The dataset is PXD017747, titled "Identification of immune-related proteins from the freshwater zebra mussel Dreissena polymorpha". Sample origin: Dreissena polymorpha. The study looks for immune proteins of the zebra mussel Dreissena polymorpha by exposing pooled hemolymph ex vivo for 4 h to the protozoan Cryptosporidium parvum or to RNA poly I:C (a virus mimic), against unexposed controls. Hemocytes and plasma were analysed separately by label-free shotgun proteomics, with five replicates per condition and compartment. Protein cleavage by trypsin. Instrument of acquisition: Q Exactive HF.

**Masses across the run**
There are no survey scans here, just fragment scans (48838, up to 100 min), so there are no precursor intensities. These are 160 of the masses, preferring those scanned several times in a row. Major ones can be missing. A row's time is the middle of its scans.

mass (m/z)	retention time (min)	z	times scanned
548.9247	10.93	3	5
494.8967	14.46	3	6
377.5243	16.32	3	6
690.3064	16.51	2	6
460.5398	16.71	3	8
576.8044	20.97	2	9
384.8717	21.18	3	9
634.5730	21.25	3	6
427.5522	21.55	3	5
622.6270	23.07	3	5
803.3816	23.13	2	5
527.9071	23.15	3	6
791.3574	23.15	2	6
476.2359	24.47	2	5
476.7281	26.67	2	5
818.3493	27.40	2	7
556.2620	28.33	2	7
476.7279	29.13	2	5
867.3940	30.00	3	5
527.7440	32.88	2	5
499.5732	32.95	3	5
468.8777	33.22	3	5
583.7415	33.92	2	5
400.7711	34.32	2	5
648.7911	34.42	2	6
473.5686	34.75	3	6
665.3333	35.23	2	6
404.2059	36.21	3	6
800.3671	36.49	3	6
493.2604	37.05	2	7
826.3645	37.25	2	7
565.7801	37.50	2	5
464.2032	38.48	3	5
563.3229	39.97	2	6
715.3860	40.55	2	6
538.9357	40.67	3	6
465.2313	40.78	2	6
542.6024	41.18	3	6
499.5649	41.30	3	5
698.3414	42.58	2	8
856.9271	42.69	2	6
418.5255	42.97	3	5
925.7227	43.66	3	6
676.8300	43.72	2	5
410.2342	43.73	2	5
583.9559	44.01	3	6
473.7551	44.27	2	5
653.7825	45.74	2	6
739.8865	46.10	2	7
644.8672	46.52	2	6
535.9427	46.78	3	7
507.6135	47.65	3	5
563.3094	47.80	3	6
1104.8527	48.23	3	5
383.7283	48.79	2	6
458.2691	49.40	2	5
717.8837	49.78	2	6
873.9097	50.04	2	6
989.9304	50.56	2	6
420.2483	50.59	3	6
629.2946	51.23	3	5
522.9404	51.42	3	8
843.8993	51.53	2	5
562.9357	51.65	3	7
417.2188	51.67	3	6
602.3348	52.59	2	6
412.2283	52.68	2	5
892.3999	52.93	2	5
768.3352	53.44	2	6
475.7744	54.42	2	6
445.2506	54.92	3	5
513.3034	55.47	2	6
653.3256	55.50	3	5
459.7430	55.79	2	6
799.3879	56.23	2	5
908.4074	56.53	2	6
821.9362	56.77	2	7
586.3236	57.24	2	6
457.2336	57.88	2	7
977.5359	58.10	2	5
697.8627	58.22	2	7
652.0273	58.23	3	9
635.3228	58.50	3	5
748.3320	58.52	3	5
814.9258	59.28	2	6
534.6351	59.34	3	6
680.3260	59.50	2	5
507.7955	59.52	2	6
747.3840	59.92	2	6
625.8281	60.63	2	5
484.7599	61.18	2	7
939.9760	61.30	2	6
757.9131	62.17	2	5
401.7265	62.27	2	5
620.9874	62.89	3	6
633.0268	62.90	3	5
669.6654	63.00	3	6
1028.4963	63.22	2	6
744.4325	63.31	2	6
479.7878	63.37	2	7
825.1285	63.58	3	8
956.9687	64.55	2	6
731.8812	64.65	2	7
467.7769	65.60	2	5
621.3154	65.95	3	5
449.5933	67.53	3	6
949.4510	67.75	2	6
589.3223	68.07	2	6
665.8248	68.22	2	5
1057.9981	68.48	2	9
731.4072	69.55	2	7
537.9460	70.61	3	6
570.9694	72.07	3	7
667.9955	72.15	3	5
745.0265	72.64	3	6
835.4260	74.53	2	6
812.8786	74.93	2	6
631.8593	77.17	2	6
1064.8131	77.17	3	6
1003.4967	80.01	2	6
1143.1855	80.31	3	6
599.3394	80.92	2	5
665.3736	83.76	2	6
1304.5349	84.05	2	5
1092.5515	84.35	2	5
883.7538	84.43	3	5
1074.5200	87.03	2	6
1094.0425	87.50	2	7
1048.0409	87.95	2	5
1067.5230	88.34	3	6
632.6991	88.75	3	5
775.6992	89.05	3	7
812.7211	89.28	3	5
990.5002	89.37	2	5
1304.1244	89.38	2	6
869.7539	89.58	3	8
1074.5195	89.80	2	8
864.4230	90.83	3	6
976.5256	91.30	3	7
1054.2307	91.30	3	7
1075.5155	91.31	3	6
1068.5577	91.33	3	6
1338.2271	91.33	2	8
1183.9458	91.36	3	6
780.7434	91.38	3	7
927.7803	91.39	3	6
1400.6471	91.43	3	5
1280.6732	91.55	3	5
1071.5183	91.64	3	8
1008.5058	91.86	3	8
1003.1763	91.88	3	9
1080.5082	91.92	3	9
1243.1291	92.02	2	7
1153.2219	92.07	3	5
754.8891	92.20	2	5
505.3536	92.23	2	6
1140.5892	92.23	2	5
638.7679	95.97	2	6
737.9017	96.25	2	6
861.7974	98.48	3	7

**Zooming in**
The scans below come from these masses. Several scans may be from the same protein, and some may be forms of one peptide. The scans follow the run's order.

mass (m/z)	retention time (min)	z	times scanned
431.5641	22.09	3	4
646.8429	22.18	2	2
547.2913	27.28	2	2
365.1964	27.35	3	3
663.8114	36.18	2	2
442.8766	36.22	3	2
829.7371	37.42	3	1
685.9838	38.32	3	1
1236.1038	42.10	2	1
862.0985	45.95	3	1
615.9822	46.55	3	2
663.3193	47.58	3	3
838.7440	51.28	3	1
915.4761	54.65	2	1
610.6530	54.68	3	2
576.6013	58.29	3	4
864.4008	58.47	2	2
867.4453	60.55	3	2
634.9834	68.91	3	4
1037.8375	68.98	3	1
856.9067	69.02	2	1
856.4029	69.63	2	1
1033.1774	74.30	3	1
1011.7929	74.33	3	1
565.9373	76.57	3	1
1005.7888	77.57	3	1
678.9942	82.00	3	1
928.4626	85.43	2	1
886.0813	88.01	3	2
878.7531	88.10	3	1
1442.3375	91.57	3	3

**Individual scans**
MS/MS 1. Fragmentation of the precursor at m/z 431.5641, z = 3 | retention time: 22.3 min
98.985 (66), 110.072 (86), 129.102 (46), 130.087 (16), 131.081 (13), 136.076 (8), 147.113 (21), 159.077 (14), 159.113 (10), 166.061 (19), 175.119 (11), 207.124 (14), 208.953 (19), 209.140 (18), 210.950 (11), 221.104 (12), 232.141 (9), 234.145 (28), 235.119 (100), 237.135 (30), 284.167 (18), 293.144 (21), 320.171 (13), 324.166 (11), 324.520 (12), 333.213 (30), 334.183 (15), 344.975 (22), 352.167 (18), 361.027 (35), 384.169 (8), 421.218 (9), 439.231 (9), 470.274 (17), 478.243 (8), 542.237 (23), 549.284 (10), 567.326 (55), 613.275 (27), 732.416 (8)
Peak assignments:
mz,ion
110.072,imm(H)
567.326,y5
129.102,y1-H2O
333.213,y3
234.145,y2
613.275,b6
542.237,b5
147.113,y1
284.167,y5^2+
470.274,y4
130.087,y1-NH3
159.077,b2
131.081,a2
324.166,int. SVH
421.218,int. PHVS
478.243,b5-CH4SO
384.169,int. VHM(ox)
Proposed peptide: ASVHM(ox)AIPHVSK [99%]

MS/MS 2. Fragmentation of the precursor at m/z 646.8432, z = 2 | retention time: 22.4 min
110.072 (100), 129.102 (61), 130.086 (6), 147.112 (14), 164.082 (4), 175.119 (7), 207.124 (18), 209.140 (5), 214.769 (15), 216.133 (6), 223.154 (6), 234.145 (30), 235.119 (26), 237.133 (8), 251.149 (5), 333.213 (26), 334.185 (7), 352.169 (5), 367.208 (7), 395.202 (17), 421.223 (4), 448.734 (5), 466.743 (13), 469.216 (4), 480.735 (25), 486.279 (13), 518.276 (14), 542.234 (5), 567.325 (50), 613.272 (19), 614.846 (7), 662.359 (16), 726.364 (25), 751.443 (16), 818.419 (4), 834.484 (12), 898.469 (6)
Same neutral mass as scan 1, in a different charge state and at about the same time. Recurring here: that scan's b5, b6, y1, y2, y3 and y5.
Peak assignments:
mz,ion
110.072,imm(H)
129.102,y1-H2O
567.325,y5
234.145,y2
333.213,y3
235.119,int. PH
726.364,b7
480.735,b9^2+
613.272,b6
207.124,int. PH-CO
395.202,b4
751.443,y7
662.359,b7-CH4SO
518.276,y9^2+
147.112,y1
834.484,y8-CH4SO
237.133,int. VH
367.208,a4
334.185,int. PHV
614.846,prec-CH4SO^2+
898.469,y8
130.086,y1-NH3
216.133,y2-H2O
542.234,b5
209.140,int. VH-CO
Proposed peptide: ASVHM(ox)AIPHVSK [99%]

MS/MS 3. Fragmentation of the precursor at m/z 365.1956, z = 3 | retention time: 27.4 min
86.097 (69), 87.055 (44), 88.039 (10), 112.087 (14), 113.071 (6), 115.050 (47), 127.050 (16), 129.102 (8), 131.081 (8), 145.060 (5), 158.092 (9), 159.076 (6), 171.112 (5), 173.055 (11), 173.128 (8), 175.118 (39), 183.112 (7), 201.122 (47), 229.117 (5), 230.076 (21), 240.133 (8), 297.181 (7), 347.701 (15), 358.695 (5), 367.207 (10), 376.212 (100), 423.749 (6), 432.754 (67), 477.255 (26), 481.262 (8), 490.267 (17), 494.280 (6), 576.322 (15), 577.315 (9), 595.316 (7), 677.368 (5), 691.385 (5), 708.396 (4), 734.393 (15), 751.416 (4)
Peak assignments:
mz,ion
376.212,y6^2+
86.097,imm(L/I)
432.754,y7^2+
115.050,b2
201.122,int. TV
87.055,a2
175.118,y1
477.255,y3-NH3
230.076,b3
490.267,y8^2+
734.393,y6-NH3
347.701,y5^2+
576.322,y4-NH3
112.087,imm(R-NH3)
173.055,int. GD
367.207,y6-H2O^2+
88.039,imm(D)
158.092,y1-NH3
173.128,int. TV-CO
131.081,int. GT-CO
481.262,y8-H2O^2+
183.112,int. TV-H2O
297.181,y4^2+
494.280,y3
159.076,int. GT
423.749,y7-H2O^2+
229.117,int. DL
677.368,y5-NH3
145.060,int. GD-CO
171.112,int. LG
751.416,y6
Proposed peptide: GGDLGTVYRR [99%]

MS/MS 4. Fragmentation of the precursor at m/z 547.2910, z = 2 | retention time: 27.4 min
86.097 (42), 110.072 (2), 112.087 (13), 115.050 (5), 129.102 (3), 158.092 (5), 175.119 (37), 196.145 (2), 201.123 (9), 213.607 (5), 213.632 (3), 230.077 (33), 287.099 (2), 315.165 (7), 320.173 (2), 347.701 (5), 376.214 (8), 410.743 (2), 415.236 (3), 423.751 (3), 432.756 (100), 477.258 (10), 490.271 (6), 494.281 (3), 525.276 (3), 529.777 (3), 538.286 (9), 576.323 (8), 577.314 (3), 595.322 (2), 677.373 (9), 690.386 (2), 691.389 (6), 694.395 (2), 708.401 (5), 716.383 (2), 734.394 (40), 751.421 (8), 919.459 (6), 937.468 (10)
The same neutral mass as scan 3, at another charge and at about the same time. Shared peaks include scan 3's b3, y1, y3, y5^2+, y6, y6^2+, y7^2+ and y8^2+.
Peak assignments:
mz,ion
432.756,y7^2+
86.097,imm(L/I)
734.394,y6-NH3
175.119,y1
230.077,b3
112.087,imm(R-NH3)
477.258,y3-NH3
201.123,int. TV
677.373,y5-NH3
538.286,prec-H2O^2+
576.323,y4-NH3
376.214,y6^2+
751.421,y6
919.459,b9
490.271,y8^2+
158.092,y1-NH3
115.050,b2
347.701,y5^2+
423.751,y7-H2O^2+
494.281,y3
694.395,y5
320.173,int. YR
Proposed peptide: GGDLGTVYRR [99%]

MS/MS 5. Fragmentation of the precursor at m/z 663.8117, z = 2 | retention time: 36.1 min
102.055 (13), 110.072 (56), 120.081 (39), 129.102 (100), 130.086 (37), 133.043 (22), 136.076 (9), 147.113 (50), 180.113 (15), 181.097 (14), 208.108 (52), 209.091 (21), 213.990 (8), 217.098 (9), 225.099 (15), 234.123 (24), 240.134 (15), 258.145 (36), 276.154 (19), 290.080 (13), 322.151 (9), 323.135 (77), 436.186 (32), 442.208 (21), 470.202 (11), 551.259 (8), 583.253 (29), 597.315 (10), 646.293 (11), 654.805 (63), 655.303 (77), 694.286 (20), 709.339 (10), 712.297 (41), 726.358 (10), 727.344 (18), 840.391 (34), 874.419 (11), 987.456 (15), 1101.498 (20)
Peak assignments:
mz,ion
129.102,y1-H2O
655.303,prec-NH3^2+
323.135,b3-NH3
654.805,prec-H2O^2+
208.108,b2-H2O
147.113,y1
712.297,y5
120.081,imm(F)
130.086,y1-NH3
258.145,y2-H2O
840.391,y6
436.186,y3
583.253,y4
133.043,imm(C(cam))
209.091,b2-NH3
1101.498,y8
694.286,y5-H2O
276.154,y2
727.344,b6-NH3
987.456,y7
290.080,int. C(cam)E
102.055,imm(E)
470.202,b4-NH3
874.419,b7-NH3
726.358,b6-H2O
597.315,b5-H2O
322.151,b3-H2O
551.259,y8^2+
Proposed peptide: QPNFKEFC(cam)EK [99%]

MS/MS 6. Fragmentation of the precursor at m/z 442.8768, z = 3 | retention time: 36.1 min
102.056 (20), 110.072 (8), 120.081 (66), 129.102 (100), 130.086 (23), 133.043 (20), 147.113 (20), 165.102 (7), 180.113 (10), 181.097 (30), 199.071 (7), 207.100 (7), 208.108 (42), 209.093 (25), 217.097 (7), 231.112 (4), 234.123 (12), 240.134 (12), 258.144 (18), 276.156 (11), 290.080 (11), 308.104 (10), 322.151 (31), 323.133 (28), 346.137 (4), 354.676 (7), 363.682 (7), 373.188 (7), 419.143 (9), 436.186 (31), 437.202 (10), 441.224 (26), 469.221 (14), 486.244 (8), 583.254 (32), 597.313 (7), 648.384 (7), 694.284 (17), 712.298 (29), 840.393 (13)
The same neutral mass as scan 5, at another charge and at about the same time. The peaks in common include that scan's y1, y2, y3, y4, y5 and y6.
Peak assignments:
mz,ion
129.102,y1-H2O
120.081,imm(F)
208.108,b2-H2O
583.254,y4
436.186,y3
322.151,b3-H2O
712.298,y5
323.133,b3-NH3
209.093,b2-NH3
130.086,y1-NH3
147.113,y1
102.056,imm(E)
133.043,imm(C(cam))
258.144,y2-H2O
694.284,y5-H2O
469.221,b4-H2O
840.393,y6
290.080,int. C(cam)E
276.156,y2
308.104,int. FC(cam)
437.202,prec-NH3^3+
363.682,b6-H2O^2+
597.313,b5-H2O
Proposed peptide: QPNFKEFC(cam)EK [99%]

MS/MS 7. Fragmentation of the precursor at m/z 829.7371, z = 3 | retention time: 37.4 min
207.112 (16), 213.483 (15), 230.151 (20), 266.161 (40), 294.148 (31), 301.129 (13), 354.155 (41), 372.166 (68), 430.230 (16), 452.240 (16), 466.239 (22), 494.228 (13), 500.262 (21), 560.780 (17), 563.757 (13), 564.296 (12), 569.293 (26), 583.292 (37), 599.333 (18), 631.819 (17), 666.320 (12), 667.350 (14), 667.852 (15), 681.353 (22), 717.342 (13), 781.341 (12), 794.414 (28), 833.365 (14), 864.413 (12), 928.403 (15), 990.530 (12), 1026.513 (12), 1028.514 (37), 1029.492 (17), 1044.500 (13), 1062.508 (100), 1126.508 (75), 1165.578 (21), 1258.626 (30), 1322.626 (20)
Peak assignments:
mz,ion
1062.508,y10-CH4SO
1126.508,y10
372.166,b3
354.155,b3-H2O
266.161,int. HK
583.292,b10^2+
1028.514,b9
294.148,y2
1258.626,y12-CH4SO
681.353,b12^2+
1165.578,b10
500.262,b4
230.151,y2-CH4SO
1322.626,y12
599.333,b5
631.819,b11^2+
430.230,y4-CH4SO
207.112,a2
928.403,y8
301.129,int. YH
563.757,y10^2+
717.342,y7-CH4SO
494.228,y4
864.413,y8-CH4SO
781.341,y7
Proposed peptide: AYHKVDSINHPVPTFGTEAEM(ox)K [99%]

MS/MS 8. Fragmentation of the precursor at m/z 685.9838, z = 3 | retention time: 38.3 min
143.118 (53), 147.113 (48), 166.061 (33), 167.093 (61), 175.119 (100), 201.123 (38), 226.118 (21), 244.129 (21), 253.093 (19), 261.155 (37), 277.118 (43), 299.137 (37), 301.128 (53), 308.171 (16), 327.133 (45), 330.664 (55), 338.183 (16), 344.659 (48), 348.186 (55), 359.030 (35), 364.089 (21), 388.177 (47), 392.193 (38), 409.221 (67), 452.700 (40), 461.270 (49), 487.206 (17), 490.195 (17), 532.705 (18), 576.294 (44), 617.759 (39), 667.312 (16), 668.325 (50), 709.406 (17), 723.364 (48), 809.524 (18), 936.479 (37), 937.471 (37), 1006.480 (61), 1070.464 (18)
Peak assignments:
mz,ion
348.186,y3
143.118,a2
461.270,y4
344.659,b6^2+
147.113,y1
723.364,y6
388.177,b7^2+
576.294,y5
452.700,b8^2+
617.759,b12^2+
936.479,y9
261.155,y2
244.129,y2-NH3
487.206,b9-H2O^2+
308.171,b3
Proposed peptide: GIHGEH(cam)SESEGGVFDLSNK [65%] or GIHGE(cam)HSESEGGVFDLSNK [5%] or none of these [30%]
The peaks do not settle the modification site.

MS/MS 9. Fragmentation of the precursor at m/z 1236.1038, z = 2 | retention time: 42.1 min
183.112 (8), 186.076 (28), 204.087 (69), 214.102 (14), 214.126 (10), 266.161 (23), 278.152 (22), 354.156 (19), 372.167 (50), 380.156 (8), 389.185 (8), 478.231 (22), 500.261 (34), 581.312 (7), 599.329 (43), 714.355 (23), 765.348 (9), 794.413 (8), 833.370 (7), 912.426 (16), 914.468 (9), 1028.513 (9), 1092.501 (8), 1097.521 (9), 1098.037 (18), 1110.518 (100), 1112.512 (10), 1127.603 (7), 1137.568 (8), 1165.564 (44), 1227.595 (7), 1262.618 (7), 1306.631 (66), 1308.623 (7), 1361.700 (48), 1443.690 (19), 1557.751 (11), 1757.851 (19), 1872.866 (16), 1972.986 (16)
Against scan 7, this peptide measures about 16.00 Da lighter. Recurring here: that scan's b3, b4, b5, b9 and b10. Moved by the same mass: scan 7's y2 to 278.152, y4 to 478.231, y7 to 765.348, y8 to 912.426, y10 to 1110.518.
Peak assignments:
mz,ion
1110.518,y10
1306.631,y12
372.167,b3
1361.700,b12
1165.564,b10
599.329,b5
500.261,b4
714.355,b6
266.161,int. HK
478.231,y4
278.152,y2
1757.851,y16
354.156,b3-H2O
1443.690,y13
912.426,y8
1872.866,y17
1557.751,y14
765.348,y7
1028.513,b9
914.468,b8
1097.521,b20^2+
389.185,y3-H2O
1092.501,y10-H2O
581.312,b5-H2O
1227.595,prec-NH3^2+
1262.618,b11
Proposed peptide: AYHKVDSINHPVPTFGTEAEMK [99%]

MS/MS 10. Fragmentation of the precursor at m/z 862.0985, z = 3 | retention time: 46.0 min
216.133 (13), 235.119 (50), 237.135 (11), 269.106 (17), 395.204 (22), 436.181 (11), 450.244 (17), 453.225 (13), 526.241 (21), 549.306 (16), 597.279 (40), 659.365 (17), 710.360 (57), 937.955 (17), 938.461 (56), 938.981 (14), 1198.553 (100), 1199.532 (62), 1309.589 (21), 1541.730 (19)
Peak assignments:
mz,ion
1198.553,y9
710.360,b7
235.119,int. PH
597.279,b6
395.204,b4
1309.589,y10-NH3
526.241,b5
1541.730,y12
269.106,int. HM
937.955,y15^2+
453.225,int. HMAI
216.133,int. SK
436.181,y3
237.135,int. VH
Proposed peptide: ASVHMAIPHVSKQPNFKEFC(cam)EK [90%]

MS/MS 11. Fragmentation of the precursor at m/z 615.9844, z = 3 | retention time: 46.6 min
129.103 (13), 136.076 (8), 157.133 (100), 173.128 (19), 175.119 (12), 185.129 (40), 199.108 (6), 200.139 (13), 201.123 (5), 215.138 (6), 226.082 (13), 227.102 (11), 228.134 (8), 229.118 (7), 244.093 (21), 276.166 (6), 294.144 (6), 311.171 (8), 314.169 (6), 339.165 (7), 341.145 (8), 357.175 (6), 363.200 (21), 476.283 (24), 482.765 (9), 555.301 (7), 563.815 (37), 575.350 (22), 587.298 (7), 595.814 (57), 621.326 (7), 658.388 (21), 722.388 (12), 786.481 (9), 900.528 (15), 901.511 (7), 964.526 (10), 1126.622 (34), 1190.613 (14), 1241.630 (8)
Peak assignments:
mz,ion
157.133,a2
595.814,y10^2+
185.129,b2
563.815,y10-CH4SO^2+
1126.622,y10-CH4SO
476.283,y4
575.350,y5
244.093,int. EN
363.200,y3
658.388,y6-CH4SO
173.128,int. LS-CO
900.528,y8-CH4SO
1190.613,y10
226.082,int. EN-H2O
200.139,int. NI-CO
175.119,y1
722.388,y6
227.102,int. PE
964.526,y8
786.481,y7-CH4SO
482.765,y8^2+
341.145,int. PEN
228.134,int. NI
229.118,int. ID
339.165,int. LEN-H2O
587.298,y10-NH3^2+
199.108,int. PE-CO
276.166,y2
357.175,int. LEN
314.169,b3
201.123,int. LS
Proposed peptide: ALENIDPENKM(ox)VLSTR [99%]

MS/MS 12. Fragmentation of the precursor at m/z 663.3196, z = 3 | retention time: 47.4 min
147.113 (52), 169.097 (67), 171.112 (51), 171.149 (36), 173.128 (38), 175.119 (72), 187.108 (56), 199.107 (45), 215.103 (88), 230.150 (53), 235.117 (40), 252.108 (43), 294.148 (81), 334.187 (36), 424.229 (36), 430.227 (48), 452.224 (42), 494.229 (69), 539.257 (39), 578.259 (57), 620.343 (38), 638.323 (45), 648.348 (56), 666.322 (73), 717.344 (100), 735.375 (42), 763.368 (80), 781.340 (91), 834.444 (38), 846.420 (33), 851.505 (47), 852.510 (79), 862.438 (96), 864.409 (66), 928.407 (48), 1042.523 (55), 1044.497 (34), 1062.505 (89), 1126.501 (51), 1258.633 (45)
Compared with scan 7, the neutral mass is about 499.25 Da lighter. The peaks in common include scan 7's y2, y4, y7, y8 and y10. Moved by the same mass: that scan's b10 to 666.322 (b6 here).
Peak assignments:
mz,ion
717.344,y7-CH4SO
862.438,b8
781.340,y7
1062.505,y10-CH4SO
215.103,b2
294.148,y2
763.368,b7
666.322,b6
494.229,y4
864.409,y8-CH4SO
187.108,a2
1042.523,b10-H2O
230.150,y2-CH4SO
147.113,y1
1126.501,y10
430.227,y4-CH4SO
928.407,y8
638.323,a6
1258.633,y12-CH4SO
735.375,a7
452.224,int. SINH
834.444,a8
334.187,int. HPV
Proposed peptide: VDSINHPVPTFGTEAEM(ox)K [99%]

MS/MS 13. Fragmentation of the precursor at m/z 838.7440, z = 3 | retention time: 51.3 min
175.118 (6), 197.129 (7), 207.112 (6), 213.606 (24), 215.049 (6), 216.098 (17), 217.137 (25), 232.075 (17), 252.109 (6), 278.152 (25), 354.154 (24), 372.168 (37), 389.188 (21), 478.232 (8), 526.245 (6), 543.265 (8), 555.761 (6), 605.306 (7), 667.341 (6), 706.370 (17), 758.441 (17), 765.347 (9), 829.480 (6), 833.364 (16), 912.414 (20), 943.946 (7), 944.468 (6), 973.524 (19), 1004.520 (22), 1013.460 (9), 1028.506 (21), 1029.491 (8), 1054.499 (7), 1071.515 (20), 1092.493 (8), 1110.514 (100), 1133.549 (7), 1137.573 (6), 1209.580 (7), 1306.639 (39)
Relative to scan 9, the neutral mass is about 43.02 Da heavier. The peaks in common include that scan's b3, y2, y4, y7, y8, y10 and y12. Shifted by that mass: scan 9's b4 to 543.265, b9 to 1071.515.
Peak assignments:
mz,ion
1110.514,y10
1306.639,y12
372.168,b3
278.152,y2
354.154,b3-H2O
389.188,y3-H2O
912.414,y8
1071.515,b9
1013.460,y9
765.347,y7
478.232,y4
543.265,b4
1092.493,y10-H2O
1209.580,y11
197.129,int. PV
1054.499,b19^2+
555.761,y10^2+
207.112,a2
252.109,int. NH
526.245,b4-NH3
Proposed peptide: AYHK(carb)VDSINHPVPTFGTEAEMK [85%] or none of these [15%]

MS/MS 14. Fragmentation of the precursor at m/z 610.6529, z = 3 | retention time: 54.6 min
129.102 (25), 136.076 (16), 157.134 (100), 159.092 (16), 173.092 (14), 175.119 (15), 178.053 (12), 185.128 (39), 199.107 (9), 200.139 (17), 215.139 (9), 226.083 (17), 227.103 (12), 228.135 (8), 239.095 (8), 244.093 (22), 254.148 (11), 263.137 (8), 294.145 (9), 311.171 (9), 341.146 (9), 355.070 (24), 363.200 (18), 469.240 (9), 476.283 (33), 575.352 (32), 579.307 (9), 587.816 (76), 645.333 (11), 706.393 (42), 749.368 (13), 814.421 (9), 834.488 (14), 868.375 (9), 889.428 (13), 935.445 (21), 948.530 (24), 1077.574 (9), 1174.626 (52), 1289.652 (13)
Compared with scan 11, this peptide measures about 15.99 Da lighter. The peaks in common include scan 11's b2, y1, y3, y4 and y5. Shifted by that mass, divided by the ion's charge: scan 11's y6 to 706.393, y8 to 948.530, y10 to 1174.626, y10^2+ to 587.816.
Peak assignments:
mz,ion
157.134,a2
587.816,y10^2+
1174.626,y10
706.393,y6
185.128,b2
476.283,y4
575.352,y5
948.530,y8
244.093,int. EN
363.200,y3
200.139,int. NI-CO
226.083,int. EN-H2O
175.119,y1
834.488,y7
1289.652,y11
227.103,int. PE
645.333,y11^2+
469.240,int. PENK
341.146,int. PEN
199.107,int. PE-CO
1077.574,y9
579.307,y10-NH3^2+
228.135,int. NI
Proposed peptide: ALENIDPENKMVLSTR [99%]

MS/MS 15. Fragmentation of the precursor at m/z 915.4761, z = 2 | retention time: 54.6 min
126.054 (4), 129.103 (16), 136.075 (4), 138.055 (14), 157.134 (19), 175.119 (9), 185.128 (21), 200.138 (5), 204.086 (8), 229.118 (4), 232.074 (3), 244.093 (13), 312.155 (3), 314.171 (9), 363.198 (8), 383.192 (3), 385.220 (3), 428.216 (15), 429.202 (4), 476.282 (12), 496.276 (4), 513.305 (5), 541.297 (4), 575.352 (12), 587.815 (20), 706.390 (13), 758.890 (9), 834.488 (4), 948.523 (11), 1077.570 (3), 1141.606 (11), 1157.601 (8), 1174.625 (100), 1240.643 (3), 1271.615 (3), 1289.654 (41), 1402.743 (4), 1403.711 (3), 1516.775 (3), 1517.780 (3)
The same neutral mass as scan 14, at another charge and at about the same time. Shared peaks include that scan's y5, y6, y7, y8, y9, y10, y10^2+ and y11.
Peak assignments:
mz,ion
1174.625,y10
1289.654,y11
185.128,b2
587.815,y10^2+
157.134,a2
428.216,b4
244.093,int. EN
706.390,y6
575.352,y5
476.282,y4
948.523,y8
758.890,y13^2+
175.119,y1
314.171,b3
363.198,y3
1157.601,y10-NH3
513.305,a5
834.488,y7
541.297,b5
1402.743,y12
229.118,int. ID
1517.780,y13 isotope
1516.775,y13
1077.570,y9
Proposed peptide: ALENIDPENKMVLSTR [99%]

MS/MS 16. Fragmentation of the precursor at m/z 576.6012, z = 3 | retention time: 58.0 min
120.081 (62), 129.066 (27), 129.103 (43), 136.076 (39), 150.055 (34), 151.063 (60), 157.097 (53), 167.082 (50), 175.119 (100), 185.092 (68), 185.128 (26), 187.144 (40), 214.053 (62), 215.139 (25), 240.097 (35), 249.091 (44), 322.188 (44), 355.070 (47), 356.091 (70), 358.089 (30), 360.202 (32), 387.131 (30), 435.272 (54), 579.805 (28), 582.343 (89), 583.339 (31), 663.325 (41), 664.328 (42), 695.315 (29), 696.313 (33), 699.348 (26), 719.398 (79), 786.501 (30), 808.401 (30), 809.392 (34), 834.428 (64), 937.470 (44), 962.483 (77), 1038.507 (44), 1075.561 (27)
Peak assignments:
mz,ion
175.119,y1
582.343,y4
719.398,y5
962.483,y7
185.092,b2-CH4SO
834.428,y6
120.081,imm(F)
435.272,y3
249.091,b2
322.188,y2
360.202,y5^2+
1075.561,y8
Proposed peptide: TM(ox)EQM(ox)IQDHFLFR [99%]

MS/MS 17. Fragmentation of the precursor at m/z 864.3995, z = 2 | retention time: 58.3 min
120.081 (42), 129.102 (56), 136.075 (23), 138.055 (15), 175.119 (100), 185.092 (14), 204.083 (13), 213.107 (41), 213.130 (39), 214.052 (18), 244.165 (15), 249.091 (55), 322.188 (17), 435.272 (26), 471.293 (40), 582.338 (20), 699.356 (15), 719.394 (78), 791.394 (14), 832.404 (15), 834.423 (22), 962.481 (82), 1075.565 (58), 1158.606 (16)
Same neutral mass as scan 16, at another charge and at about the same time. Shared peaks include that scan's y1, y2, y3, y4, y5, y6, y7 and y8.
Peak assignments:
mz,ion
175.119,y1
962.481,y7
719.394,y5
1075.565,y8
249.091,b2
120.081,imm(F)
435.272,y3
834.423,y6
582.338,y4
322.188,y2
1158.606,y9-CH4SO
185.092,b2-CH4SO
Proposed peptide: TM(ox)EQM(ox)IQDHFLFR [99%]

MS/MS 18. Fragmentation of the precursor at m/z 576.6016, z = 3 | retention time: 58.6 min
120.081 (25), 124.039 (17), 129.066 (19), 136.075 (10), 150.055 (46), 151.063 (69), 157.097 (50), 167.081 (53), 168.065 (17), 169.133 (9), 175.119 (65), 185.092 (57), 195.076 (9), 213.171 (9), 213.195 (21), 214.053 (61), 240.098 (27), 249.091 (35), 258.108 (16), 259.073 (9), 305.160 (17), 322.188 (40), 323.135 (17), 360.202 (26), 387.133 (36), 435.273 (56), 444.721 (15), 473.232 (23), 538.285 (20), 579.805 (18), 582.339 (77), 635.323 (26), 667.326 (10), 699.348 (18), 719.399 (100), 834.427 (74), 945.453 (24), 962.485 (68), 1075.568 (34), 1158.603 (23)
The same precursor as scan 16. The peaks in common include that scan's y2, y3, y4, y5, y5^2+, y6, y7 and y8.
Peak assignments:
mz,ion
719.399,y5
582.339,y4
834.427,y6
962.485,y7
175.119,y1
185.092,b2-CH4SO
435.273,y3
322.188,y2
249.091,b2
1075.568,y8
240.098,int. EQ-H2O
360.202,y5^2+
120.081,imm(F)
945.453,y7-NH3
473.232,y7-NH3^2+
1158.603,y9-CH4SO
538.285,y8^2+
305.160,y2-NH3
258.108,int. EQ
667.326,y10-NH3^2+
Proposed peptide: TM(ox)EQM(ox)IQDHFLFR [99%]

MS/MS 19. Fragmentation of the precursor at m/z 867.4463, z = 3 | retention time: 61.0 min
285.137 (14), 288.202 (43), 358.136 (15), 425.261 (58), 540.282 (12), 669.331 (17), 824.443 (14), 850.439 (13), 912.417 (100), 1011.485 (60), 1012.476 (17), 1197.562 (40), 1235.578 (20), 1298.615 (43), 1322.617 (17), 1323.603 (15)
Peak assignments:
mz,ion
912.417,y7
1011.485,y8
425.261,y3
288.202,y2
1298.615,y10
1197.562,y9
669.331,y5
285.137,int. FH
540.282,y4
Proposed peptide: GIFHNKDKTFLTWVNEEDHLR at M+1 [85%] or none of these [15%]

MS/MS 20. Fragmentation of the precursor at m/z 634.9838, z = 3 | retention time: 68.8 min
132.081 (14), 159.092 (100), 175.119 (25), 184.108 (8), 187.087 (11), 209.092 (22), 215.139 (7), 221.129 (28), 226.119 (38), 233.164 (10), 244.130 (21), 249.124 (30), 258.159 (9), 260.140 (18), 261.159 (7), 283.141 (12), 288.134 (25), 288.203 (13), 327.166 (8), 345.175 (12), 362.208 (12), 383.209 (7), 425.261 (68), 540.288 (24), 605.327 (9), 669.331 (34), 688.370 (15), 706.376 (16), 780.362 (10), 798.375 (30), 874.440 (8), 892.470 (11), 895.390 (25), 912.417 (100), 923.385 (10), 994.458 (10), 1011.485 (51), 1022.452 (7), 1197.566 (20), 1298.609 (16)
Peak assignments:
mz,ion
159.092,imm(W)
912.417,y7
425.261,y3
1011.485,y8
226.119,b2-H2O
669.331,y5
249.124,int. TF
798.375,y6
221.129,int. TF-CO
288.134,int. TW
895.390,y7-NH3
175.119,y1
540.288,y4
244.130,b2
1197.566,y9
260.140,int. TW-CO
1298.609,y10
706.376,b6
688.370,b6-H2O
288.203,y2
345.175,b3
362.208,int. TFL
780.362,y6-H2O
233.164,int. FL-CO
994.458,y8-NH3
605.327,b5
874.440,b7-H2O
327.166,b3-H2O
261.159,int. FL
215.139,int. LT
Proposed peptide: DKTFLTWVNEEDHLR [99%]

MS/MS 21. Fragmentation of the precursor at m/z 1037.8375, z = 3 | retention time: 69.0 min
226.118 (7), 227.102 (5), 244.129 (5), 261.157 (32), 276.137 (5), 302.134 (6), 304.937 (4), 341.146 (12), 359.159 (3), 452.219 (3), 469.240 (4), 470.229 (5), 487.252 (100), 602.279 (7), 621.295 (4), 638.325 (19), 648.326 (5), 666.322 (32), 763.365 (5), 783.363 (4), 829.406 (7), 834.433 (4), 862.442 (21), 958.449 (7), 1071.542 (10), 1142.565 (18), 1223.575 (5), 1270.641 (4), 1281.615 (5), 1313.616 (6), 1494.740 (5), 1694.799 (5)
Relative to scan 12, the neutral mass is about 1123.55 Da heavier. Shared peaks include scan 12's b6, b7 and b8.
Peak assignments:
mz,ion
487.252,y4
666.322,b6
261.157,y2
862.442,b8
638.325,a6
1142.565,y10
341.146,int. PEN
1071.542,y9
958.449,y8
829.406,y7
602.279,y5
302.134,b3
244.129,y4^2+
1694.799,b16
227.102,int. PE
470.229,y4-NH3
1494.740,b14
763.365,b7
276.137,int. M(ox)K
469.240,y4-H2O
359.159,int. GTEA
Proposed peptide: VDSINHPVPTFGTEAEM(ox)KALENIDPENK [99%]

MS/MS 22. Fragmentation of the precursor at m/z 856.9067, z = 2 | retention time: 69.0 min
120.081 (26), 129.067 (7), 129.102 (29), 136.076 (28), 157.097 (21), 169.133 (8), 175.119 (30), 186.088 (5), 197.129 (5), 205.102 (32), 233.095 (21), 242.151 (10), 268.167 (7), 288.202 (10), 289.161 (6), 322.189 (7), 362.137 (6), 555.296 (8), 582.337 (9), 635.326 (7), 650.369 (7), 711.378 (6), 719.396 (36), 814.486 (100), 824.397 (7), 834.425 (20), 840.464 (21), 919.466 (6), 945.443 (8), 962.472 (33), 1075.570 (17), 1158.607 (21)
Peak assignments:
mz,ion
719.396,y5
962.472,y7
205.102,a2
175.119,y1
120.081,imm(F)
1158.607,y9-CH4SO
233.095,b2
834.425,y6
1075.570,y8
242.151,int. IQ
582.337,y4
322.189,y2
824.397,prec-CH4SO^2+
362.137,b3
Proposed peptide: TMEQM(ox)IQDHFLFR at M+1 [99%]

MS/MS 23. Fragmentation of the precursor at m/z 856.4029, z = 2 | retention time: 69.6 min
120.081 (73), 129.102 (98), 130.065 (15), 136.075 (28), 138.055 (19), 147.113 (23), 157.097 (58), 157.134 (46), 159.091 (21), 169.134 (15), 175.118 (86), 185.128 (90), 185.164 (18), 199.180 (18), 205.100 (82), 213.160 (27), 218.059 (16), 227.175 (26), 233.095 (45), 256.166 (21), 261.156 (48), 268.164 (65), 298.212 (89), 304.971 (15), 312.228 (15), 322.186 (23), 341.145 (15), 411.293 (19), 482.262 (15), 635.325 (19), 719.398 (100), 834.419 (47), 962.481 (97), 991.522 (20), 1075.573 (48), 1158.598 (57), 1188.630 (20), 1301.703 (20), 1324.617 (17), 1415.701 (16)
Compared with scan 16, this peptide measures about 15.99 Da lighter. The peaks in common include scan 16's y1, y2, y5, y6, y7 and y8. Moved by the same mass: scan 16's b2 to 233.095.
Peak assignments:
mz,ion
719.398,y5
962.481,y7
175.118,y1
205.100,a2
120.081,imm(F)
1158.598,y9-CH4SO
1075.573,y8
834.419,y6
233.095,b2
322.186,y2
1415.701,y11-CH4SO
Proposed peptide: TMEQM(ox)IQDHFLFR [99%]

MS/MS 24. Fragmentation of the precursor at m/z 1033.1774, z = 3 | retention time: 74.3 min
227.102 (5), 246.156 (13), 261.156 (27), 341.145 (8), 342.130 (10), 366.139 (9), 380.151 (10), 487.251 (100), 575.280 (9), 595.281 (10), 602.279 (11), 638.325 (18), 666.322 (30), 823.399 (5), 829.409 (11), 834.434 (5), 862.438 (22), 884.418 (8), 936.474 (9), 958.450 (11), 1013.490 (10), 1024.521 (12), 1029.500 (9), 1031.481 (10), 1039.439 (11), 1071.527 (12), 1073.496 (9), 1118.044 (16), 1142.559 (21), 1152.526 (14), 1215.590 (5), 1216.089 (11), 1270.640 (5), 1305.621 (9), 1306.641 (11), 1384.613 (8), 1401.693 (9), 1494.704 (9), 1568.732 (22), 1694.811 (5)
Peak assignments:
mz,ion
487.251,y4
666.322,b6
261.156,y2
862.438,b8
1142.559,y10
638.325,a6
1071.527,y9
602.279,y5
958.450,y8
1216.089,y22^2+ isotope
829.409,y7
342.130,int. DPE
1401.693,y12
1494.704,b14
341.145,int. PEN
227.102,int. PE
1270.640,y11
1215.590,y22^2+
1694.811,b16
Proposed peptide: VDSINHPVPTFGTEAEMKALENIDPENK at M+2 [90%]

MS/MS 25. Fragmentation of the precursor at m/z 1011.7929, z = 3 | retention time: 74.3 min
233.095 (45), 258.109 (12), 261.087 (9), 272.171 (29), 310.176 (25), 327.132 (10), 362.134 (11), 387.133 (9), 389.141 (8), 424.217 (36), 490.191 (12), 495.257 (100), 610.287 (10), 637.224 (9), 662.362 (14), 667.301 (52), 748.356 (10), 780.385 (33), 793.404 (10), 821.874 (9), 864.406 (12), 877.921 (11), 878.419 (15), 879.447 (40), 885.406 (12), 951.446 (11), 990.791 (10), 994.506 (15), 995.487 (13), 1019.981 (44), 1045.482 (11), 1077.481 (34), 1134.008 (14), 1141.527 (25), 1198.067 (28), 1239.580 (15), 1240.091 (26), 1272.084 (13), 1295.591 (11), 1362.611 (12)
Peak assignments:
mz,ion
495.257,y5
667.301,y7
233.095,b2
1019.981,y18^2+
879.447,y9
424.217,y4
1077.481,y19^2+
780.385,y8
1198.067,y21^2+
310.176,y2
1141.527,y20^2+
878.419,y16^2+ isotope
258.109,int. EQ
490.191,b4
951.446,y17^2+
877.921,y16^2+
1295.591,b22-H2O^2+
362.134,b3
610.287,y6
637.224,b5
261.087,int. ME
Proposed peptide: TMEQM(ox)IQDHFLFRNDDDVLGDAGGYK at M+2 [99%]

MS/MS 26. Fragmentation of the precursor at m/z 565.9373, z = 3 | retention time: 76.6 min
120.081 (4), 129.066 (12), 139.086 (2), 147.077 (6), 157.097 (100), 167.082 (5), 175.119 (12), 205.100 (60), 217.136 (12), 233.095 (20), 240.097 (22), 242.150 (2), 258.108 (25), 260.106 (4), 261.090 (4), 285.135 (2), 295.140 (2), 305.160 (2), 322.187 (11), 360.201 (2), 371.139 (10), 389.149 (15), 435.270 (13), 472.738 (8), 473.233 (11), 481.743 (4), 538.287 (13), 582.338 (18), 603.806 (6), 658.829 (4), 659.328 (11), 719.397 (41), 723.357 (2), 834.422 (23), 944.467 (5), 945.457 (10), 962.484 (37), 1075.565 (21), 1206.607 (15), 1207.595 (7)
Relative to scan 23, the neutral mass is about 16.00 Da lighter. Shared peaks include scan 23's b2, y1, y2, y5, y6, y7 and y8.
Peak assignments:
mz,ion
205.100,a2
719.397,y5
962.484,y7
258.108,int. EQ
834.422,y6
240.097,int. EQ-H2O
1075.565,y8
233.095,b2
582.338,y4
1206.607,y9
389.149,int. MEQ
538.287,y8^2+
435.270,y3
175.119,y1
473.233,y7-NH3^2+
322.187,y2
659.328,y10-NH3^2+
945.457,y7-NH3
371.139,int. MEQ-H2O
472.738,y7-H2O^2+
603.806,y9^2+
944.467,y7-H2O
260.106,int. QM
120.081,imm(F)
481.743,y7^2+
658.829,y10-H2O^2+
261.090,int. ME
360.201,y5^2+
285.135,int. HF
242.150,int. IQ
305.160,y2-NH3
723.357,y11-H2O^2+
Proposed peptide: TMEQMIQDHFLFR [99%]

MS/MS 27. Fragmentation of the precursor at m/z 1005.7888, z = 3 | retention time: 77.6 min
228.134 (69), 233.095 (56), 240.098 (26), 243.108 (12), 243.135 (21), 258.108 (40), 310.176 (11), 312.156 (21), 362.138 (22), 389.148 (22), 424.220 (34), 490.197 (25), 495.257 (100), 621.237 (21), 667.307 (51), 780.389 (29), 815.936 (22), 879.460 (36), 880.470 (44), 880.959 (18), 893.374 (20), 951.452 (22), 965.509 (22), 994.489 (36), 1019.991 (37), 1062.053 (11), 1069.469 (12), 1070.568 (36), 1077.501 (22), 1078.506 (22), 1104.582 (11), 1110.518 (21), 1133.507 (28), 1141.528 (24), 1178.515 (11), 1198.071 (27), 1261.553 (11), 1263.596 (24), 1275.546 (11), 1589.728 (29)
Against scan 26, this peptide measures about 1319.55 Da heavier. The peaks in common include scan 26's b2. Shifted by that mass, divided by the ion's charge: scan 26's y5^2+ to 1019.991 (y18^2+ here), y7^2+ to 1141.528 (y20^2+ here), y8^2+ to 1198.071 (y21^2+ here), y9^2+ to 1263.596 (y22^2+ here).
Peak assignments:
mz,ion
495.257,y5
233.095,b2
667.307,y7
258.108,int. EQ
1019.991,y18^2+
994.489,y10
879.460,y9
424.220,y4
780.389,y8
1198.071,y21^2+
240.098,int. EQ-H2O
490.197,b4
1141.528,y20^2+
1263.596,y22^2+
362.138,b3
1077.501,y19^2+
951.452,y17^2+
389.148,int. MEQ
621.237,b5
310.176,y2
1261.553,b10
Proposed peptide: TMEQMIQDHFLFRNDDDVLGDAGGYK [99%]

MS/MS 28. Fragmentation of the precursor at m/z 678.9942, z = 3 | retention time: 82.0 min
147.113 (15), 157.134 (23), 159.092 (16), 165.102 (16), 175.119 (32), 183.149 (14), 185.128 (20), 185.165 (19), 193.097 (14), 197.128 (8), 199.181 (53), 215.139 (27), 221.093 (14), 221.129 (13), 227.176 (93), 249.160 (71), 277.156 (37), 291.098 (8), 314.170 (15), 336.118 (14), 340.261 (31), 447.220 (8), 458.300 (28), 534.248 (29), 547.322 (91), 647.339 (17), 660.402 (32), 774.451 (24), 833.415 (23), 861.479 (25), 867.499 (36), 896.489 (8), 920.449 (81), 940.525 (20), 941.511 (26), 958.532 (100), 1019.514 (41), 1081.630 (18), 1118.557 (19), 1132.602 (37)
Peak assignments:
mz,ion
958.532,y9
547.322,y5
660.402,y6
175.119,y1
941.511,y9-NH3
861.479,y8
774.451,y7
940.525,y9-H2O
1118.557,y10
336.118,b3
Proposed peptide: DGYGYLTFC(cam)PSNLGTTLR [90%]
Probably mixed in: LLLVSWISDNAK/2 at m/z 679.89, with y1 147.113, b2 227.176, b3 340.261, y4 447.220, y5 534.248, y6 647.339, y7 833.415, y8 920.449, y9 1019.514, y10 1132.602

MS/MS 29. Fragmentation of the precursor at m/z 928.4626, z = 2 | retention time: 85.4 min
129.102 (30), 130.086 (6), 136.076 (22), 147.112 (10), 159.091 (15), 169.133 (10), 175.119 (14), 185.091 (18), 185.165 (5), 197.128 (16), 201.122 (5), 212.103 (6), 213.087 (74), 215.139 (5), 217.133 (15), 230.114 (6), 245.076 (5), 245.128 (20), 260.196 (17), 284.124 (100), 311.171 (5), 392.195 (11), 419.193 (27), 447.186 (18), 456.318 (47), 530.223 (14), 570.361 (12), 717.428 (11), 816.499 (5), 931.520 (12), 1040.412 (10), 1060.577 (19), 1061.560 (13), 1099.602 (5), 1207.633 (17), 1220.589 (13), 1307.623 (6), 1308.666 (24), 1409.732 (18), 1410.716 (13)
Peak assignments:
mz,ion
284.124,b3
213.087,b2
456.318,y4
129.102,y1-H2O
419.193,a4
136.076,imm(Y)
447.186,b4
1409.732,y12
185.091,a2
260.196,y2
1207.633,y10
197.128,int. PV
530.223,b5-H2O
931.520,y8
570.361,y5
717.428,y6
169.133,int. PV-CO
1040.412,b9
147.112,y1
212.103,int. NP
130.086,y1-NH3
816.499,y7
311.171,int. NPV
245.076,int. ED
Proposed peptide: PDAYTTFEDVFNPVIK [99%]

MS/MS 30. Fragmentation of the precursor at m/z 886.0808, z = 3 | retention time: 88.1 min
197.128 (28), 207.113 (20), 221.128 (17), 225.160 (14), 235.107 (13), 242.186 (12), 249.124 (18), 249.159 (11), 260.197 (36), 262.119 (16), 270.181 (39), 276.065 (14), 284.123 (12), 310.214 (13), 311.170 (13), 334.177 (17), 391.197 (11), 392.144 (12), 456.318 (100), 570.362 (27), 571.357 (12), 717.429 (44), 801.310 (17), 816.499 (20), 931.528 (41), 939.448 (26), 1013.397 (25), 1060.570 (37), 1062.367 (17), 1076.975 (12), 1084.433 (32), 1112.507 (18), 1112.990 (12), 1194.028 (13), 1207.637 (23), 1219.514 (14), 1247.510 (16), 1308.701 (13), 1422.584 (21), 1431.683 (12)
Against scan 29, this peptide measures about 800.31 Da heavier. Shared peaks include that scan's y2, y4, y5, y6, y7, y8 and y10. Shifted by that mass: that scan's b2 to 1013.397 (b9 here), b3 to 1084.433 (b10 here), b4 to 1247.510 (b11 here).
Peak assignments:
mz,ion
456.318,y4
717.429,y6
931.528,y8
270.181,b3
1060.570,y9
260.197,y2
1084.433,b10
197.128,int. PV
570.362,y5
939.448,y16^2+
1013.397,b9
1207.637,y10
207.113,int. YA-CO
816.499,y7
1112.507,y19^2+
249.124,int. TF
334.177,int. GIY
221.128,int. TF-CO
1247.510,b11
262.119,int. FN
1219.514,a11
276.065,int. C(cam)D
310.214,int. PVI
1308.701,y11
1194.028,y20^2+
311.170,int. NPV
235.107,int. YA
242.186,a3
1076.975,y18^2+
392.144,int. FED
Proposed peptide: VGIYAC(cam)DPDAYTTFEDVFNPVIK plus a sodium ion in place of a proton (+21.982 Da), site not determined [90%]

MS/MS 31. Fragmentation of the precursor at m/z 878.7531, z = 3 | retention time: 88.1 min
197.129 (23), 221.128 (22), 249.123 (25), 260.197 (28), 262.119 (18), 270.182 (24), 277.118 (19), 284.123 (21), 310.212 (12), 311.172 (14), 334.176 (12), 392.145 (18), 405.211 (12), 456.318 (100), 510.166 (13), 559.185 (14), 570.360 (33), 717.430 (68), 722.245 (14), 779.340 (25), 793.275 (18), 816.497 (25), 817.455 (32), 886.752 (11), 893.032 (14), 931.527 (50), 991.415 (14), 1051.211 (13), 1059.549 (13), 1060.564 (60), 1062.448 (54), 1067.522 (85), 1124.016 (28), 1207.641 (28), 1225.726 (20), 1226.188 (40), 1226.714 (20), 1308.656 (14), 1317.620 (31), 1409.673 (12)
Against scan 30, this peptide measures about 21.98 Da lighter. Recurring here: that scan's y2, y4, y5, y6, y7, y8, y9 and y10. Moved by the same mass: scan 30's b9 to 991.415, b10 to 1062.448.
Peak assignments:
mz,ion
456.318,y4
717.430,y6
1060.564,y9
1062.448,b10
931.527,y8
570.360,y5
1317.620,prec^2+
260.197,y2
1207.641,y10
816.497,y7
779.340,b7
249.123,int. TF
270.182,b3
197.129,int. PV
221.128,int. TF-CO
284.123,int. PDA
277.118,int. FE
392.145,int. FED
262.119,int. FN
991.415,b9
311.172,int. NPV
510.166,int. YAC(cam)D
405.211,int. GIYA
334.176,int. GIY
310.212,int. PVI
Proposed peptide: VGIYAC(cam)DPDAYTTFEDVFNPVIK [99%]

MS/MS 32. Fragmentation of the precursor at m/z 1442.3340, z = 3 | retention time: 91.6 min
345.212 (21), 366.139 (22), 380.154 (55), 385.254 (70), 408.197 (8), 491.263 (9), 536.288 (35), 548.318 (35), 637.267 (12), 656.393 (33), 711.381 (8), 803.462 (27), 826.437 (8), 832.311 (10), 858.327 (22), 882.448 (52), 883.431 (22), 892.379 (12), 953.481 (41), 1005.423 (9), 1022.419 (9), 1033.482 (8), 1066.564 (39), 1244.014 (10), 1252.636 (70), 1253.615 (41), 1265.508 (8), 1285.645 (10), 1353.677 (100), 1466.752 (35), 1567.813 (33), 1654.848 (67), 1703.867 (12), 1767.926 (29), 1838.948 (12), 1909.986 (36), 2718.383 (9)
Peak assignments:
mz,ion
1353.677,y12
385.254,y3
1252.636,y11
1654.848,y15
882.448,y7
953.481,y8
1066.564,y9
1909.986,y18
548.318,y4
536.288,b4
1466.752,y13
1567.813,y14
1767.926,y16
892.379,b15^2+
1838.948,y17
1244.014,b22^2+
1022.419,b17^2+
711.381,y5
Proposed peptide: KYPFPPAC(cam)TSEDFENMEADSVAALSTLTGELAGNYYPLR [90%]

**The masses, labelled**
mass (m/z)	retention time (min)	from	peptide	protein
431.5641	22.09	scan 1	ASVHM(ox)AIPHVSK	Arginine kinase (A0A9D4I1A3)
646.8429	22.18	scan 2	ASVHM(ox)AIPHVSK	Arginine kinase (A0A9D4I1A3)
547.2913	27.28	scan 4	GGDLGTVYRR	Arginine kinase (A0A9D4I1A3)
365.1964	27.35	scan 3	GGDLGTVYRR	Arginine kinase (A0A9D4I1A3)
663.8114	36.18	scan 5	QPNFKEFC(cam)EK	Arginine kinase (A0A9D4I1A3)
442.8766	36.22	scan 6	QPNFKEFC(cam)EK	Arginine kinase (A0A9D4I1A3)
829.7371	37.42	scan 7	AYHKVDSINHPVPTFGTEAEM(ox)K	Arginine kinase (A0A9D4I1A3)
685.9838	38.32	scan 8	GIHGEH(cam)SESEGGVFDLSNK (uncertain)	Arginine kinase (A0A9D4I1A3), if the peptide is right
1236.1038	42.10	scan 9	AYHKVDSINHPVPTFGTEAEMK	Arginine kinase (A0A9D4I1A3)
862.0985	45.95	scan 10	ASVHMAIPHVSKQPNFKEFC(cam)EK	Arginine kinase (A0A9D4I1A3)
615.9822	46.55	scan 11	ALENIDPENKM(ox)VLSTR	Arginine kinase (A0A9D4I1A3)
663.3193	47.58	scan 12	VDSINHPVPTFGTEAEM(ox)K	Arginine kinase (A0A9D4I1A3)
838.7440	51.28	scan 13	AYHK(carb)VDSINHPVPTFGTEAEMK	Arginine kinase (A0A9D4I1A3)
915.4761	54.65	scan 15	ALENIDPENKMVLSTR	Arginine kinase (A0A9D4I1A3)
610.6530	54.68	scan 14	ALENIDPENKMVLSTR	Arginine kinase (A0A9D4I1A3)
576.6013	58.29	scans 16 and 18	TM(ox)EQM(ox)IQDHFLFR	Arginine kinase (A0A9D4I1A3)
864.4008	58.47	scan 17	TM(ox)EQM(ox)IQDHFLFR	Arginine kinase (A0A9D4I1A3)
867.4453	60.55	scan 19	GIFHNKDKTFLTWVNEEDHLR at M+1	Arginine kinase (A0A9D4I1A3)
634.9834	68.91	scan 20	DKTFLTWVNEEDHLR	Arginine kinase (A0A9D4I1A3)
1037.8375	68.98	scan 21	VDSINHPVPTFGTEAEM(ox)KALENIDPENK	Arginine kinase (A0A9D4I1A3)
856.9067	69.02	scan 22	TMEQM(ox)IQDHFLFR at M+1	Arginine kinase (A0A9D4I1A3)
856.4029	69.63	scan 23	TMEQM(ox)IQDHFLFR	Arginine kinase (A0A9D4I1A3)
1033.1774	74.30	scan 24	VDSINHPVPTFGTEAEMKALENIDPENK at M+2	Arginine kinase (A0A9D4I1A3)
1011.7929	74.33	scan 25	TMEQM(ox)IQDHFLFRNDDDVLGDAGGYK at M+2	Arginine kinase (A0A9D4I1A3)
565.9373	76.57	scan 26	TMEQMIQDHFLFR	Arginine kinase (A0A9D4I1A3)
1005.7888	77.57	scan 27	TMEQMIQDHFLFRNDDDVLGDAGGYK	Arginine kinase (A0A9D4I1A3)
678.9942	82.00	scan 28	DGYGYLTFC(cam)PSNLGTTLR	Arginine kinase (A0A9D4I1A3)
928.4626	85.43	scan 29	PDAYTTFEDVFNPVIK	Arginine kinase (A0A9D4I1A3)
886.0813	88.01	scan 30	VGIYAC(cam)DPDAYTTFEDVFNPVIK, carrying a sodium ion in place of a proton (+21.982 Da) at an undetermined site	Arginine kinase (A0A9D4I1A3)
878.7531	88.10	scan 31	VGIYAC(cam)DPDAYTTFEDVFNPVIK	Arginine kinase (A0A9D4I1A3)
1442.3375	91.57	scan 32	KYPFPPAC(cam)TSEDFENMEADSVAALSTLTGELAGNYYPLR	Arginine kinase (A0A9D4I1A3)

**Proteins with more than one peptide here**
- Scans 1, 2, 3, 4, 5, 6, 7, 9, 10, 11, 12, 13, 14, 15, 16, 17, 18, 19, 20, 21, 22, 23, 24, 25, 26, 27, 28, 29, 30, 31 and 32: 16 peptides of Arginine kinase (DPMN_045310, A0A9D4I1A3). These scans cover residues 470-530, 539-577, 583-608, 615-635, 642-651 and 669-708 of its 765 residues. Scan 8 may belong here too.